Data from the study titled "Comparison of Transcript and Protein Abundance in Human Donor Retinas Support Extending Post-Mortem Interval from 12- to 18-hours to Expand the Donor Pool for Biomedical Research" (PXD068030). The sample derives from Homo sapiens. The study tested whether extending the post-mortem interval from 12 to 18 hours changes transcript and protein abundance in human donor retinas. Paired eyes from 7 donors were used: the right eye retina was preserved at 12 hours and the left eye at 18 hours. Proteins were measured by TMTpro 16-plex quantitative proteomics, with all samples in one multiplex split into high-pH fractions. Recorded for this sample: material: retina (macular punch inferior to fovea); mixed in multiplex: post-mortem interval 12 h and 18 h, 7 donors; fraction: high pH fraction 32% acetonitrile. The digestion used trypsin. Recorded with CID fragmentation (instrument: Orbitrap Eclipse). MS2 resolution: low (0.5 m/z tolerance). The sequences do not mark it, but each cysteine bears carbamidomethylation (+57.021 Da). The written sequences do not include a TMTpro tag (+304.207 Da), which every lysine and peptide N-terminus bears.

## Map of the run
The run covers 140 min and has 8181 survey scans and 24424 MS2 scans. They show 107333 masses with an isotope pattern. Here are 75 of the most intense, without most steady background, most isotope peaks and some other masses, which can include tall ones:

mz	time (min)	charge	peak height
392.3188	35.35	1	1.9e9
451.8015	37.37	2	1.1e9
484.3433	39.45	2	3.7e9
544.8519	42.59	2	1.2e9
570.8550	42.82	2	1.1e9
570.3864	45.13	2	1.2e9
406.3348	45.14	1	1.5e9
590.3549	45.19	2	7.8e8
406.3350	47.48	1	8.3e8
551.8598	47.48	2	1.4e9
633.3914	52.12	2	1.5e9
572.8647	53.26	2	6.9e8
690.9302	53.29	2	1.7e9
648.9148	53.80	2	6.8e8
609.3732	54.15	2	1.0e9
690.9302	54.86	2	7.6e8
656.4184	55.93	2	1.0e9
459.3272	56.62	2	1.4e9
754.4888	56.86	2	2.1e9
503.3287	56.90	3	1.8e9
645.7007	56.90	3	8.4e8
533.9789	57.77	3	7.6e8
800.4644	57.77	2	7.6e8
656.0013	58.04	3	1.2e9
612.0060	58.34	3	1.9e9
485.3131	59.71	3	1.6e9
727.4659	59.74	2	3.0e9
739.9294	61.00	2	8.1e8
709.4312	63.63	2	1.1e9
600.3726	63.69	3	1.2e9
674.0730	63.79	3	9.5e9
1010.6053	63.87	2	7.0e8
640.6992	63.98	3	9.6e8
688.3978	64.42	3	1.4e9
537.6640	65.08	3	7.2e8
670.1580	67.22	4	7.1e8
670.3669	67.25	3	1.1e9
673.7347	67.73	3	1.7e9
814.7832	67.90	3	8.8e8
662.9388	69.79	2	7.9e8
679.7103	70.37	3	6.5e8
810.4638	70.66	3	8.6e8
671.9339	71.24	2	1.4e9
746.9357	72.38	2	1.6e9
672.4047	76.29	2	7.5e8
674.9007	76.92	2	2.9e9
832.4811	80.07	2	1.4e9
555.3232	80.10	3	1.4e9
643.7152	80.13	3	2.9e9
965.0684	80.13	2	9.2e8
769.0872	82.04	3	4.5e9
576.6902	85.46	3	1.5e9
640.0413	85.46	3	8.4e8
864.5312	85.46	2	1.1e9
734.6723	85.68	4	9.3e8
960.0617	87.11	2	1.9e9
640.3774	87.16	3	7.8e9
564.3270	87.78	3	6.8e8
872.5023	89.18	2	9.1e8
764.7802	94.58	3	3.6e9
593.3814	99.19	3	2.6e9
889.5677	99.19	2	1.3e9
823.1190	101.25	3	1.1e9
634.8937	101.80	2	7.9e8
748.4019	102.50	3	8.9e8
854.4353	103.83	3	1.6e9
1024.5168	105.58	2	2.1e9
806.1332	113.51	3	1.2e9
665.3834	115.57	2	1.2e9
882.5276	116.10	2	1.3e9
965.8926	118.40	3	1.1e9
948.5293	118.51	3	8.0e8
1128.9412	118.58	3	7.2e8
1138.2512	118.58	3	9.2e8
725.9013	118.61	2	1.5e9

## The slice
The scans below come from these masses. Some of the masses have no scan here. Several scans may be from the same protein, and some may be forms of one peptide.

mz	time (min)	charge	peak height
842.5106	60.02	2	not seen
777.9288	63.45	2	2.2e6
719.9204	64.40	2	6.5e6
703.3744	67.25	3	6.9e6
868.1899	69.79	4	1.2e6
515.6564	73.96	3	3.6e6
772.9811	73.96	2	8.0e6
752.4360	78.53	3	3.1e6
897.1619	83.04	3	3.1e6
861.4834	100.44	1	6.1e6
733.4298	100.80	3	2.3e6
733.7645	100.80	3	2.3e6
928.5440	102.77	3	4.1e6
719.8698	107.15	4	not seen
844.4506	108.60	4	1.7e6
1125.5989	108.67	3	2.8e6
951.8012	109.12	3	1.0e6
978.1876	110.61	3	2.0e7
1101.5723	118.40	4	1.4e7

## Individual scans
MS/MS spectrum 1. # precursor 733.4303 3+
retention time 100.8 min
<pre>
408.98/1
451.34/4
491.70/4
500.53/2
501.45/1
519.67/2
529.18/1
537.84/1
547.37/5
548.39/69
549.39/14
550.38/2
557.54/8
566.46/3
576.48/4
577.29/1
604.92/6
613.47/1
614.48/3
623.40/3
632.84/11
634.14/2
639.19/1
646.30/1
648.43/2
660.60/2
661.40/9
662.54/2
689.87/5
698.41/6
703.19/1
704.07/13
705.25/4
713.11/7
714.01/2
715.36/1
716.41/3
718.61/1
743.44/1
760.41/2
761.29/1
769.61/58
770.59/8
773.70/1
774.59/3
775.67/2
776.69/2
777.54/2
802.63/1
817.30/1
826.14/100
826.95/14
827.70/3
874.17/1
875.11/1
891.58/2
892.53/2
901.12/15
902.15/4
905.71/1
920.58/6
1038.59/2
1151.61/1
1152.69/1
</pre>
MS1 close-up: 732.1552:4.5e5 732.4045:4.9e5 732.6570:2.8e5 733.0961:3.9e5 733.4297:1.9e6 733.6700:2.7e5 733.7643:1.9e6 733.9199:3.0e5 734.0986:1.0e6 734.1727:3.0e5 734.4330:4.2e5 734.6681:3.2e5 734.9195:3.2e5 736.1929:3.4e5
Best hit: ELCALFIGSELLPK (prob. 99%)
Source protein: Threonine synthase-like 2 (THNSL2, Q86YJ6)
Peak identities: 451.34 = y1, 548.39 = y2, 661.40 = y3, 774.59 = y4, 547.37 = b2, 576.48 = b7++, 604.92 = b8++, 713.11 = b10++, 769.61 = b11++, 826.14 = b12++, 704.07 = b10-H2O++, 549.39 = y2 13C, 662.54 = y3 13C

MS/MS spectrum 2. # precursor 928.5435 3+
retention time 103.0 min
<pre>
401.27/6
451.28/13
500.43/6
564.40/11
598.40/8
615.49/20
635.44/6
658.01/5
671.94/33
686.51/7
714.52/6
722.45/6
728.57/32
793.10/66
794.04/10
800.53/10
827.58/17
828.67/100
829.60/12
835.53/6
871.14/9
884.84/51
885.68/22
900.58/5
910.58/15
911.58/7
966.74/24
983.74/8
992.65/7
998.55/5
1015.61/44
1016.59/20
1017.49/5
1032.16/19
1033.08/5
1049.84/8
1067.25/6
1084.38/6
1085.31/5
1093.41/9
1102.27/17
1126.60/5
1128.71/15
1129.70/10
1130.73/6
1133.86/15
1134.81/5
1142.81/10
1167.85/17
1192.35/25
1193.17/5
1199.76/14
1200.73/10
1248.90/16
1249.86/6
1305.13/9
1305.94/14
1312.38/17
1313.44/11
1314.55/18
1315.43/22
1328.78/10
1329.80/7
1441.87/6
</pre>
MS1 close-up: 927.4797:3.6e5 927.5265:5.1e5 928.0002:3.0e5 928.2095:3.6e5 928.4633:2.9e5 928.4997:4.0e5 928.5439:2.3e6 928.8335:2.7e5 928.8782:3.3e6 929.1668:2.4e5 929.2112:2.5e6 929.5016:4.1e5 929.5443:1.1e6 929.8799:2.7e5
Best hit: KFESEILEAISQNSVVIIR (prob. 99%)
Source protein: ATP-dependent RNA helicase A (DHX9, Q08211)
Peak identities: 401.27 = y3, 500.43 = y4, 686.51 = y6, 800.53 = y7, 1015.61 = y9, 1128.71 = y10, 1199.76 = y11, 1328.78 = y12, 1441.87 = y13, 615.49 = b5++, 671.94 = b6++, 728.57 = b7++, 793.10 = b8++, 828.67 = b9++, 992.65 = b12++, 1049.84 = b13++, 1093.41 = b14++, 1142.81 = b15++, 1192.35 = b16++, 1248.90 = b17++, 1305.13 = b18++, 910.58 = y8-H2O, 998.55 = y9-NH3, 983.74 = b12-H2O++, 1133.86 = b15-H2O++, 884.84 = b10++ or b2, 1016.59 = y9 13C, 1129.70 = y10 13C, 1200.73 = y11 13C, 1329.80 = y12 13C

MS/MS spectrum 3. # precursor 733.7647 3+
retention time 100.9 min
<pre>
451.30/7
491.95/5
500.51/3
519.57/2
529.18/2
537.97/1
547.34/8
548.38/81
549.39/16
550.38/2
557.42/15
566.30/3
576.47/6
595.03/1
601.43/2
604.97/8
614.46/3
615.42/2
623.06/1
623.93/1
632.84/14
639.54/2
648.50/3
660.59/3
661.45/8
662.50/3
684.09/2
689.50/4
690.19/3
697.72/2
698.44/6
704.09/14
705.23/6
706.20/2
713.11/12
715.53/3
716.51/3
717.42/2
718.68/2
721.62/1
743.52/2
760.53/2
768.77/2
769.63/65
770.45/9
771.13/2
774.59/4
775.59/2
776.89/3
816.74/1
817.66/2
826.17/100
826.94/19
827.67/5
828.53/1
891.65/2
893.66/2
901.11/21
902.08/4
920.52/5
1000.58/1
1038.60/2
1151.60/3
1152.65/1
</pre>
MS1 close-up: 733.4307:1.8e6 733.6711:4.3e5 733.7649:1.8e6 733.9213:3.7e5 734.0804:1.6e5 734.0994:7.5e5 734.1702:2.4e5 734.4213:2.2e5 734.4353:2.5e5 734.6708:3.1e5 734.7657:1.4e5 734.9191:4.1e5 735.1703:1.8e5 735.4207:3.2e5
Best hit: ELCALFIGSELLPK selected as M+1 (prob. 99%)
Source protein: Threonine synthase-like 2 (THNSL2, Q86YJ6)
Peak identities: 451.30 = y1, 548.38 = y2, 661.45 = y3, 774.59 = y4, 547.34 = b2, 1038.60 = b6, 1151.60 = b7, 576.47 = b7++, 604.97 = b8++, 648.50 = b9++, 713.11 = b10++, 769.63 = b11++, 826.17 = b12++, 704.09 = b10-H2O++, 549.39 = y2 13C, 662.50 = y3 13C, 775.59 = y4 13C, 1152.65 = b7 13C

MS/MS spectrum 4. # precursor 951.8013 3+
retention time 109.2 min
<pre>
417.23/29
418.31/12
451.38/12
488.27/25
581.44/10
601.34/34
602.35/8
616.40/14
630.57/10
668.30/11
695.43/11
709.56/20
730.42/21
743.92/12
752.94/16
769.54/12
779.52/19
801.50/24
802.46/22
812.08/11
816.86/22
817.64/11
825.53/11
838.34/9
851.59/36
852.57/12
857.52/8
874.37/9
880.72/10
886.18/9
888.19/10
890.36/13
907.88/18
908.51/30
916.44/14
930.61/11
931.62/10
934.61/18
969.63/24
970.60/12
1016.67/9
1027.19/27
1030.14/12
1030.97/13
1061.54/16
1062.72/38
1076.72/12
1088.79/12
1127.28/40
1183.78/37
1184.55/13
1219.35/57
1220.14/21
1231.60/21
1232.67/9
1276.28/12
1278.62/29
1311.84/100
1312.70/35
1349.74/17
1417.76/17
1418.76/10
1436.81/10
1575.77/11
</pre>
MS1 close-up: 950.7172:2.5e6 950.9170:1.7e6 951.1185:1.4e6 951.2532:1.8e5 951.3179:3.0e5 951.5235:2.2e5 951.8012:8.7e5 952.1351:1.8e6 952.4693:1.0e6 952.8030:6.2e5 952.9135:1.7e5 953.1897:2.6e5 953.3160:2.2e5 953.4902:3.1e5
Best hit: LYSTSIDM(+15.99)WSAGCIFAELANAGR (prob. 99%)
Source protein: Cyclin-dependent kinase 5 (CDK5, Q00535)
Peak identities: 417.23 = y4, 488.27 = y5, 601.34 = y6, 730.42 = y7, 801.50 = y8, 1061.54 = y10, 1278.62 = y12, 1349.74 = y13, 1436.81 = y14, 812.08 = y15++, 581.44 = b2, 668.30 = b3, 769.54 = b4, 969.63 = b6, 1231.60 = b8, 1417.76 = b9, 1575.77 = b11, 816.86 = b12++, 1027.19 = b15++, 1062.72 = b16++, 1127.28 = b17++, 1183.78 = b18++, 1219.35 = b19++, 1276.28 = b20++, 1311.84 = b21++, 779.52 = b11-H2O++, 602.35 = y6 13C, 970.60 = b6 13C, 1232.67 = b8 13C, 1418.76 = b9 13C

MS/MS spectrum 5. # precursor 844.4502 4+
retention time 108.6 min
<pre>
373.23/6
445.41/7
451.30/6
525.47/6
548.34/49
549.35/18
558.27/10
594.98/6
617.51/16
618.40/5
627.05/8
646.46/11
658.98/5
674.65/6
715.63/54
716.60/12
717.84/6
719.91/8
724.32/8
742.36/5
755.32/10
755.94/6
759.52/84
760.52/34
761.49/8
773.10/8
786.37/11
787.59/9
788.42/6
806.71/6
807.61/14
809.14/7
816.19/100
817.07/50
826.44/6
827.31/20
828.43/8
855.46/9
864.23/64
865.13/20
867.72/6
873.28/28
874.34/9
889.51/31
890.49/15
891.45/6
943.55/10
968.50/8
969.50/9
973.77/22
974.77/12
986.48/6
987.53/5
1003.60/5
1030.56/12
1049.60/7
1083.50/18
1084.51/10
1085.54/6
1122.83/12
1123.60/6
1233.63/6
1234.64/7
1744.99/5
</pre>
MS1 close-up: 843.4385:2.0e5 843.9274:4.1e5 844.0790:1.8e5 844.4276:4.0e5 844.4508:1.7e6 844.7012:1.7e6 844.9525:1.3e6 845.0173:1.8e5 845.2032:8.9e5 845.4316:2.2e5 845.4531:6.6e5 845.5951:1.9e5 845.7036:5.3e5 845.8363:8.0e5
Best hit: DILLPFQGQLDSIPVSNPSCPMIPLYR (prob. 99%)
Source protein: Carboxypeptidase M (CPM, P14384)
Peak identities: 451.30 = y3, 548.34 = y4, 889.51 = y7, 445.41 = y7++, 1049.60 = y8, 525.47 = y8++, 1233.63 = y10, 617.51 = y10++, 816.19 = y14++, 973.77 = y17++, 1122.83 = y20++, 646.46 = b3, 759.52 = b4, 1003.60 = b6, 715.63 = b10++, 1744.99 = b13, 873.28 = b13++, 864.23 = b13-H2O++, 1234.64 = b20-H2O++, 549.35 = y4 13C, 760.52 = b4 13C, 890.49 = y7 13C

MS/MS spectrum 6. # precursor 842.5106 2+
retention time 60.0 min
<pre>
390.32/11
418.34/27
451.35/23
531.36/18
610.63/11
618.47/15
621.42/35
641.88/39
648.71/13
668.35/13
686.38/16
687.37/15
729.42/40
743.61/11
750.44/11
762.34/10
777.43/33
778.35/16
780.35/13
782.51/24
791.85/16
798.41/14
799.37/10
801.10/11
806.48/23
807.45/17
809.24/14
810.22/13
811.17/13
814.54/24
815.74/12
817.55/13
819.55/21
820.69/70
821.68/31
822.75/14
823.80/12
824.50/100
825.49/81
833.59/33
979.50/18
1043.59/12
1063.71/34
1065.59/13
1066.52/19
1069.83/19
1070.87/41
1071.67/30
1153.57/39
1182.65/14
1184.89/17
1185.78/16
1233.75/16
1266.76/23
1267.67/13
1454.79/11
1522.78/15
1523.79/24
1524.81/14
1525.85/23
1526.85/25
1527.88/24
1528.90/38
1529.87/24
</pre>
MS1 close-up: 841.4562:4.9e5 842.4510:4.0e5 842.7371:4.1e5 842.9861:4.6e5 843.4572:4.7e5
Best hit: LLSSGTAEGLK (prob. 99%)
Source protein: IgLON family member 5 (IGLON5, A6NGN9)
Peak identities: 451.35 = y1, 621.42 = y3, 750.44 = y4, 979.50 = y7, 1066.52 = y8, 1153.57 = y9, 1266.76 = y10, 418.34 = b1, 531.36 = b2, 618.47 = b3, 1063.71 = b8, 1233.75 = b10, 390.32 = a1, 833.59 = precursor-H2O++, 1267.67 = y10 13C

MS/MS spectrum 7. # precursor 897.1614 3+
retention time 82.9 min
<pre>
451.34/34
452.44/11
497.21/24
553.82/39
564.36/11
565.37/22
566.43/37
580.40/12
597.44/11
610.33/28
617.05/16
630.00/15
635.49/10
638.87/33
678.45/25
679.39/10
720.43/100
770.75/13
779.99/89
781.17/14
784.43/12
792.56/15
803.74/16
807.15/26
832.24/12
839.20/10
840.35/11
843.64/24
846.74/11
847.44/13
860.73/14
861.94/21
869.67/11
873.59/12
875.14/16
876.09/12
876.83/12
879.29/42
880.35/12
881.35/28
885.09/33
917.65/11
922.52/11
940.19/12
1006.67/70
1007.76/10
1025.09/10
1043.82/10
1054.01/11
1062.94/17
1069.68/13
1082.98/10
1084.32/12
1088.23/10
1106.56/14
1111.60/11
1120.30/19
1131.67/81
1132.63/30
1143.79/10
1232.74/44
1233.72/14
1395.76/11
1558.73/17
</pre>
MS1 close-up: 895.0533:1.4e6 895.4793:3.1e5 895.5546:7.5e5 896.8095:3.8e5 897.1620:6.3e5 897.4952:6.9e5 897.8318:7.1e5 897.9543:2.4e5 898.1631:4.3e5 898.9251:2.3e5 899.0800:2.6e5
Best hit: SFAPGSAALSTYTPENLLNK (prob. 90%)
Source protein: Protein LRATD2 (LRATD2, Q96KN1)
Peak identities: 451.34 = y1, 565.37 = y2, 678.45 = y3, 1131.67 = y7, 566.43 = y7++, 1232.74 = y8, 617.05 = y8++, 1395.76 = y9, 792.56 = y11++, 610.33 = b3, 922.52 = b7, 1106.56 = b9, 553.82 = b9++, 597.44 = b10++, 1558.73 = b13, 779.99 = b13++, 1006.67 = b17++, 1120.30 = b19++, 638.87 = b11-H2O++, 720.43 = b12-H2O++, 1054.01 = b18-H2O++, 452.44 = y1 13C, 679.39 = y3 13C, 1132.63 = y7 13C, 1233.72 = y8 13C

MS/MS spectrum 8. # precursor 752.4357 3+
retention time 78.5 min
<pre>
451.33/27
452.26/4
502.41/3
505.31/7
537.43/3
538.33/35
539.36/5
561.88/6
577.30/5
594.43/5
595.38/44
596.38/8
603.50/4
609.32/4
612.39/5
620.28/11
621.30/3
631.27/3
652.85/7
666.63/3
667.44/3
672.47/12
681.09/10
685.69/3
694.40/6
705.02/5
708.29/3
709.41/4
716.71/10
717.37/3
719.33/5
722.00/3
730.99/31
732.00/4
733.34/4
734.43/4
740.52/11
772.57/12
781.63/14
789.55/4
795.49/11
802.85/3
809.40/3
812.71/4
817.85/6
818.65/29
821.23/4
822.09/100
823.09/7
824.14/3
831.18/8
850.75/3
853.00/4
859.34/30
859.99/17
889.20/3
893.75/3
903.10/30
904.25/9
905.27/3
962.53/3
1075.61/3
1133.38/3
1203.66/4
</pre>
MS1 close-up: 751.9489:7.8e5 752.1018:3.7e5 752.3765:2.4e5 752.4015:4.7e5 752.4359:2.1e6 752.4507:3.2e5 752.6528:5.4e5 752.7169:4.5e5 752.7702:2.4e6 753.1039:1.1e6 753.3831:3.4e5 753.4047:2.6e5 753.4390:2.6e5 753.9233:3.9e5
Best hit: LGIADGMLQTGVTVGSK (prob. 99%)
Source protein: NAD(P)H oxidoreductase RTN4IP1, mitochondrial (RTN4IP1, Q8WWV3)
Peak identities: 451.33 = y1, 538.33 = y2, 595.38 = y3, 694.40 = y4, 795.49 = y5, 962.53 = b7, 1075.61 = b8, 1203.66 = b9, 652.85 = b10++, 730.99 = b12++, 781.63 = b13++, 831.18 = b14++, 859.34 = b15++, 903.10 = b16++, 672.47 = b11-H2O++, 772.57 = b13-H2O++, 822.09 = b14-H2O++, 452.26 = y1 13C, 539.36 = y2 13C, 596.38 = y3 13C

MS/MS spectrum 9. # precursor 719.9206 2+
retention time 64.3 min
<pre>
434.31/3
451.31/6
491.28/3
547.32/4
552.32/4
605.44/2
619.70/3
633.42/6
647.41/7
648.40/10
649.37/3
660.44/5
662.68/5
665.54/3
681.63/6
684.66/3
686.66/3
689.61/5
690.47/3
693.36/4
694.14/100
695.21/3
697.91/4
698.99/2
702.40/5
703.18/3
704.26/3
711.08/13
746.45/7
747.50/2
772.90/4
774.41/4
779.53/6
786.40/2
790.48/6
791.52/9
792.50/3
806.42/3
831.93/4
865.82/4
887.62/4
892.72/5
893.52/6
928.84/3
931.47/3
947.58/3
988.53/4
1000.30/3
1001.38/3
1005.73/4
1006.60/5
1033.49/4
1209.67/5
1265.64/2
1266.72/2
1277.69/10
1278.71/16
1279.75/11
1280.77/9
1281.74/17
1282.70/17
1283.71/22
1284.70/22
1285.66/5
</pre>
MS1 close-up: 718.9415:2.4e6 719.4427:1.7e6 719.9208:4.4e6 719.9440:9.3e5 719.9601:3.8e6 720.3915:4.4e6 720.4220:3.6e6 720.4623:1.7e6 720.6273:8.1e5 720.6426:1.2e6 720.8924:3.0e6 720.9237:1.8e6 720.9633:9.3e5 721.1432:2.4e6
Best hit: TNLIFLSGNR (prob. 90%)
Source protein: Alanyl-tRNA editing protein Aarsd1 (AARSD1, Q9BTE6)
Peak identities: 693.36 = y6, 806.42 = y7, 1033.49 = y9, 633.42 = b3, 746.45 = b4, 893.52 = b5, 1006.60 = b6, 988.53 = b6-H2O, 605.44 = a3, 711.08 = precursor-H2O++, 747.50 = b4 13C

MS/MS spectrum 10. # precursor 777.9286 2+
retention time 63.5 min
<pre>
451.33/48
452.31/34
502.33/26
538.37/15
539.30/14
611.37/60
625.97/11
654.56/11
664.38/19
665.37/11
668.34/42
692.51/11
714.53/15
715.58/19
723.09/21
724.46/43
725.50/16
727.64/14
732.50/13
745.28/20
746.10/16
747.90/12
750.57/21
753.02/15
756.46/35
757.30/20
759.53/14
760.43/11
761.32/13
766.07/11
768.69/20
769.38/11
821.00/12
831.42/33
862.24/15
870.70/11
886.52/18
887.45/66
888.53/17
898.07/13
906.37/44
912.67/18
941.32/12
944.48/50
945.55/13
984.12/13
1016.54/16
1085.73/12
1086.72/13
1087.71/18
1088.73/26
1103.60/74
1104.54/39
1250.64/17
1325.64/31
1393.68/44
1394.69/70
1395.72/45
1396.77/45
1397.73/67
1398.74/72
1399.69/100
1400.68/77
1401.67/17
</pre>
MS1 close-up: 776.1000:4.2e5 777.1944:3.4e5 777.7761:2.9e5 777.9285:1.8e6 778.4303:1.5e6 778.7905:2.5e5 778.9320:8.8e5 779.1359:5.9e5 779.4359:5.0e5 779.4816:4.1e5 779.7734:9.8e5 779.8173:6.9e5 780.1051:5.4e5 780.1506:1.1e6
Best hit: FSEYLCK (prob. 99%)
Source protein: Conserved oligomeric Golgi complex subunit 4 (COG4, Q9H9E3)
Peak identities: 451.33 = y1, 611.37 = y2, 724.46 = y3, 887.45 = y4, 1016.54 = y5, 1103.60 = y6, 539.30 = b2, 668.34 = b3, 831.42 = b4, 944.48 = b5, 725.50 = y3 13C, 888.53 = y4 13C, 945.55 = b5 13C

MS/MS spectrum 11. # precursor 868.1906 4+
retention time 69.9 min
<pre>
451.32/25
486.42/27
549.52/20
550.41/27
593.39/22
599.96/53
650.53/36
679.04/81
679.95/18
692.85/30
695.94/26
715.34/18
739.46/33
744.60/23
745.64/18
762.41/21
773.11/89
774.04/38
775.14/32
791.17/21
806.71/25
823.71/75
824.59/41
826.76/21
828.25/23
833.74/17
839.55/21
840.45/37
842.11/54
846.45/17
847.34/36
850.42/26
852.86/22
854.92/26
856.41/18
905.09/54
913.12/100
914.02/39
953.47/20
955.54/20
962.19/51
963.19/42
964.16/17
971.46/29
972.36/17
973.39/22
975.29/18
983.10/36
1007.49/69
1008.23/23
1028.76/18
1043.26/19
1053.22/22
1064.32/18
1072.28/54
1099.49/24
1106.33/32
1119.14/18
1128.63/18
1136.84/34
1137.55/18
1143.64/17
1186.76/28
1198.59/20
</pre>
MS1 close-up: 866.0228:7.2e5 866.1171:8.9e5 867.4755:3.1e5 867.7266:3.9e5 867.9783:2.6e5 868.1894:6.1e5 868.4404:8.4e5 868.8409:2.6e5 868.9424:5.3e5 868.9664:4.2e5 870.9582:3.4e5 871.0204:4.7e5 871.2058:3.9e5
Best hit: FMCEVQVEGYNYTGMGNSTNKK (prob. 99%)
Source protein: ATP-dependent RNA helicase A (DHX9, Q08211)
Peak identities: 451.32 = y1, 593.39 = y5++, 650.53 = y6++, 679.04 = y7++, 744.60 = y8++, 773.11 = y9++, 823.71 = y10++, 905.09 = y11++, 962.19 = y12++, 1072.28 = y14++, 1136.84 = y15++, 971.46 = b5, 1099.49 = b6, 1198.59 = b7, 913.12 = b12++, 983.10 = b14-H2O++, 715.34 = a3 or y14+++, 972.36 = b5 13C

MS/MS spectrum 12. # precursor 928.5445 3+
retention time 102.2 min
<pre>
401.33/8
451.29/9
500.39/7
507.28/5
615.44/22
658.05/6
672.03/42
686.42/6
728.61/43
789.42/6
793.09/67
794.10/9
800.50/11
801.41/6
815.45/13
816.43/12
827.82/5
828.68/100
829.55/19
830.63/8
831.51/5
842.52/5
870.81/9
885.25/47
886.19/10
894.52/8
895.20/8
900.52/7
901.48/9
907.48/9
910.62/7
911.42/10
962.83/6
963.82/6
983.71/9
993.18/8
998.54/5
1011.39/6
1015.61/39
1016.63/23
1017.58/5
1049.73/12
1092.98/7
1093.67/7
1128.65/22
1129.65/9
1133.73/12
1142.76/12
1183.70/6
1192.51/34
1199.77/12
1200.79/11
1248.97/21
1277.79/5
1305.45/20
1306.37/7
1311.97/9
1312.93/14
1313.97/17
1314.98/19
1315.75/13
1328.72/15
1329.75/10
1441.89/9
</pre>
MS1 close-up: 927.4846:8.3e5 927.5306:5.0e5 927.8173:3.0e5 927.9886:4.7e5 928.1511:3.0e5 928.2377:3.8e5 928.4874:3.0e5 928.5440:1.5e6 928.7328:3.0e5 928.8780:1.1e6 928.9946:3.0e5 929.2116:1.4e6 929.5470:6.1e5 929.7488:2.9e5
Same precursor as scan 2. The peaks in common include scan 2's y4, y6, y7, y9, y10, y11, y12 and y13.
Best hit: KFESEILEAISQNSVVIIR (prob. 99%)
Source protein: ATP-dependent RNA helicase A (DHX9, Q08211)
Peak identities: 401.33 = y3, 500.39 = y4, 686.42 = y6, 800.50 = y7, 1015.61 = y9, 1128.65 = y10, 1199.77 = y11, 1328.72 = y12, 1441.89 = y13, 842.52 = y15++, 507.28 = b3++, 615.44 = b5++, 672.03 = b6++, 728.61 = b7++, 793.09 = b8++, 828.68 = b9++, 885.25 = b10++, 1049.73 = b13++, 1092.98 = b14++, 1142.76 = b15++, 1192.51 = b16++, 1248.97 = b17++, 1305.45 = b18++, 910.62 = y8-H2O, 998.54 = y9-NH3, 983.71 = b12-H2O++, 1133.73 = b15-H2O++, 801.41 = y7 13C, 1016.63 = y9 13C, 1129.65 = y10 13C, 1200.79 = y11 13C, 1329.75 = y12 13C

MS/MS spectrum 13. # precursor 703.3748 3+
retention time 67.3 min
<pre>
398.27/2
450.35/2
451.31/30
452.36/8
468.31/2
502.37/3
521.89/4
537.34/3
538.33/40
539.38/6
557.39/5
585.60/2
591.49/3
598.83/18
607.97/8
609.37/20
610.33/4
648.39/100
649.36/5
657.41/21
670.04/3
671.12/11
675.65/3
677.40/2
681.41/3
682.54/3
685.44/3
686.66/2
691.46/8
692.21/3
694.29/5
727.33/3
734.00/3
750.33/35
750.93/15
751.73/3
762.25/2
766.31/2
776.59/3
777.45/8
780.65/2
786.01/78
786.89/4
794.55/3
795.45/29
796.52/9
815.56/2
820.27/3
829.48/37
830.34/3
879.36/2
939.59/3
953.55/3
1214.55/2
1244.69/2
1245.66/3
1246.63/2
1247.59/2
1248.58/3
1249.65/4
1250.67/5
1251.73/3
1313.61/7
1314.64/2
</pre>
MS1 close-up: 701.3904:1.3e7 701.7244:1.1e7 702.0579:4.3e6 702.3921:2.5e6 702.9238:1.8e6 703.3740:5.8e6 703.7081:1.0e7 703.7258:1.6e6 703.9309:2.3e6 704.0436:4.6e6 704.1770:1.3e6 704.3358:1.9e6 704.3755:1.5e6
Best hit: NNMTNYATVWASK (prob. 99%)
Source protein: ATP-dependent RNA helicase A (DHX9, Q08211)
Peak identities: 451.31 = y1, 538.33 = y2, 609.37 = y3, 795.45 = y4, 398.27 = y4++, 879.36 = b5, 521.89 = b6++, 557.39 = b7++, 1214.55 = b8, 607.97 = b8++, 1313.61 = b9, 657.41 = b9++, 750.33 = b10++, 786.01 = b11++, 829.48 = b12++, 777.45 = y4-H2O, 598.83 = b8-H2O++, 648.39 = b9-H2O++, 452.36 = y1 13C, 539.38 = y2 13C, 610.33 = y3 13C, 796.52 = y4 13C, 1314.64 = b9 13C

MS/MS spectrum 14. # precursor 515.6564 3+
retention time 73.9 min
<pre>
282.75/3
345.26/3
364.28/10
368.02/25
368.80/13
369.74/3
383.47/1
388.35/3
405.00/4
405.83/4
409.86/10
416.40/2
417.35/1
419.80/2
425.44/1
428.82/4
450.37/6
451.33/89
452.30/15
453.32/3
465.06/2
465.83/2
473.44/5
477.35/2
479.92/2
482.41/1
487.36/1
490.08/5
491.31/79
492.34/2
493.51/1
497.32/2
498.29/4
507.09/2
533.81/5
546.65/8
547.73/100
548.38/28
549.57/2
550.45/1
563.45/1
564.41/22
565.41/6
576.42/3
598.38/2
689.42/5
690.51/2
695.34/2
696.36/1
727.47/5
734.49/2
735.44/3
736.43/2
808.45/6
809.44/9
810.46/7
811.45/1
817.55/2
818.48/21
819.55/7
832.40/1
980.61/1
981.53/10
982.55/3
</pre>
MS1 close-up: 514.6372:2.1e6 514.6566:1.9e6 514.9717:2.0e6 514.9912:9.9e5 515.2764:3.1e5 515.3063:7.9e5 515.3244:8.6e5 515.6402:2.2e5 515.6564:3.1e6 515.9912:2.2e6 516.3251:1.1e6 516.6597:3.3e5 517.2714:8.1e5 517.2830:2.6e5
Best hit: ASLIEYIK (prob. 98%)
Source protein: Carboxypeptidase M (CPM, P14384)
Peak identities: 451.33 = y1, 564.41 = y2, 282.75 = y2++, 727.47 = y3, 364.28 = y3++, 428.82 = y4++, 689.42 = b4, 345.26 = b4++, 818.48 = b5, 409.86 = b5++, 981.53 = b6, 491.31 = b6++, 547.73 = b7++, 548.38 = a3, 452.30 = y1 13C, 565.41 = y2 13C, 690.51 = b4 13C, 819.55 = b5 13C, 982.55 = b6 13C

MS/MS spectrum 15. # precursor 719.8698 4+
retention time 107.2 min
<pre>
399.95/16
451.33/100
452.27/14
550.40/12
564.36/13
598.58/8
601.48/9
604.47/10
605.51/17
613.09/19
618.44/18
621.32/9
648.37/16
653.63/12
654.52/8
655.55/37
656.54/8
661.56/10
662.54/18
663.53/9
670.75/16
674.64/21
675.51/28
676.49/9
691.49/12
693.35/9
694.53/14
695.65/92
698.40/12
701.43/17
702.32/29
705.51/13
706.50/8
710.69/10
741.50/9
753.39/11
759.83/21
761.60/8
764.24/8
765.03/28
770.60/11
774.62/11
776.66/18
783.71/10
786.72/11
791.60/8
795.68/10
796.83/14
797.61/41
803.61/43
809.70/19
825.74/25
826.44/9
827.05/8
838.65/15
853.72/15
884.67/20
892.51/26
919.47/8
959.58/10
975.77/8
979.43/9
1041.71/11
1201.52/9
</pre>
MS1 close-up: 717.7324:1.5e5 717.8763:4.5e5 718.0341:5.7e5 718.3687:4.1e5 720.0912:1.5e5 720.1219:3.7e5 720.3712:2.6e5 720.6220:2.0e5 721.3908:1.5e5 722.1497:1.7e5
Best hit: YLDGMDSDFTSMTSLLTGSVK (prob. 99%)
Source protein: BET1-like protein (BET1L, Q9NYM9)
Peak identities: 451.33 = y1, 550.40 = y2, 694.53 = y4, 795.68 = y5, 765.03 = y12++, 838.65 = y13++, 753.39 = b4, 1201.52 = b8, 1041.71 = b16++, 452.27 = y1 13C

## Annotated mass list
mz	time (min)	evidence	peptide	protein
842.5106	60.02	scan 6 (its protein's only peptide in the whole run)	LLSSGTAEGLK	IGLON5 (rests on one peptide)
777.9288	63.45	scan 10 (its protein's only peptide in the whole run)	FSEYLCK	COG4 (rests on one peptide)
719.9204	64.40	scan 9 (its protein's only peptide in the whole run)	TNLIFLSGNR	AARSD1 (rests on one peptide)
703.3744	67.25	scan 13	NNMTNYATVWASK	DHX9
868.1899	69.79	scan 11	FMCEVQVEGYNYTGMGNSTNKK	DHX9
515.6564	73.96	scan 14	ASLIEYIK	CPM
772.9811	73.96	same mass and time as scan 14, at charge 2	ASLIEYIK	CPM
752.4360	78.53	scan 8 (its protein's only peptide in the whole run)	LGIADGMLQTGVTVGSK	RTN4IP1 (rests on one peptide)
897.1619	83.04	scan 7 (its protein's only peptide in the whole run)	SFAPGSAALSTYTPENLLNK	LRATD2 (rests on one peptide)
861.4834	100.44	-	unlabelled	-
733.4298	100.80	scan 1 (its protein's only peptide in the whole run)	ELCALFIGSELLPK	THNSL2 (rests on one peptide)
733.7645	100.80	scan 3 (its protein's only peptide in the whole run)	ELCALFIGSELLPK selected as M+1	THNSL2 (rests on one peptide)
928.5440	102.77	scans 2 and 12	KFESEILEAISQNSVVIIR	DHX9
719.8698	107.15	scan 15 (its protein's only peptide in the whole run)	YLDGMDSDFTSMTSLLTGSVK	BET1L (rests on one peptide)
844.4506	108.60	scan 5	DILLPFQGQLDSIPVSNPSCPMIPLYR	CPM
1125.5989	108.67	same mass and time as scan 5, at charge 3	DILLPFQGQLDSIPVSNPSCPMIPLYR	CPM
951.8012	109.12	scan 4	LYSTSIDM(+15.99)WSAGCIFAELANAGR	CDK5
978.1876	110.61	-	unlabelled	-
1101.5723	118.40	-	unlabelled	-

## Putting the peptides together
- Scans 2, 11, 12 and 13: 3 peptides of ATP-dependent RNA helicase A (DHX9, Q08211). These scans cover residues 34-55, 392-410 and 743-755 of its 1270 residues.
- Scans 5 and 14: 2 peptides of Carboxypeptidase M (CPM, P14384). These scans cover residues 302-309 and 391-417 of its 443 residues.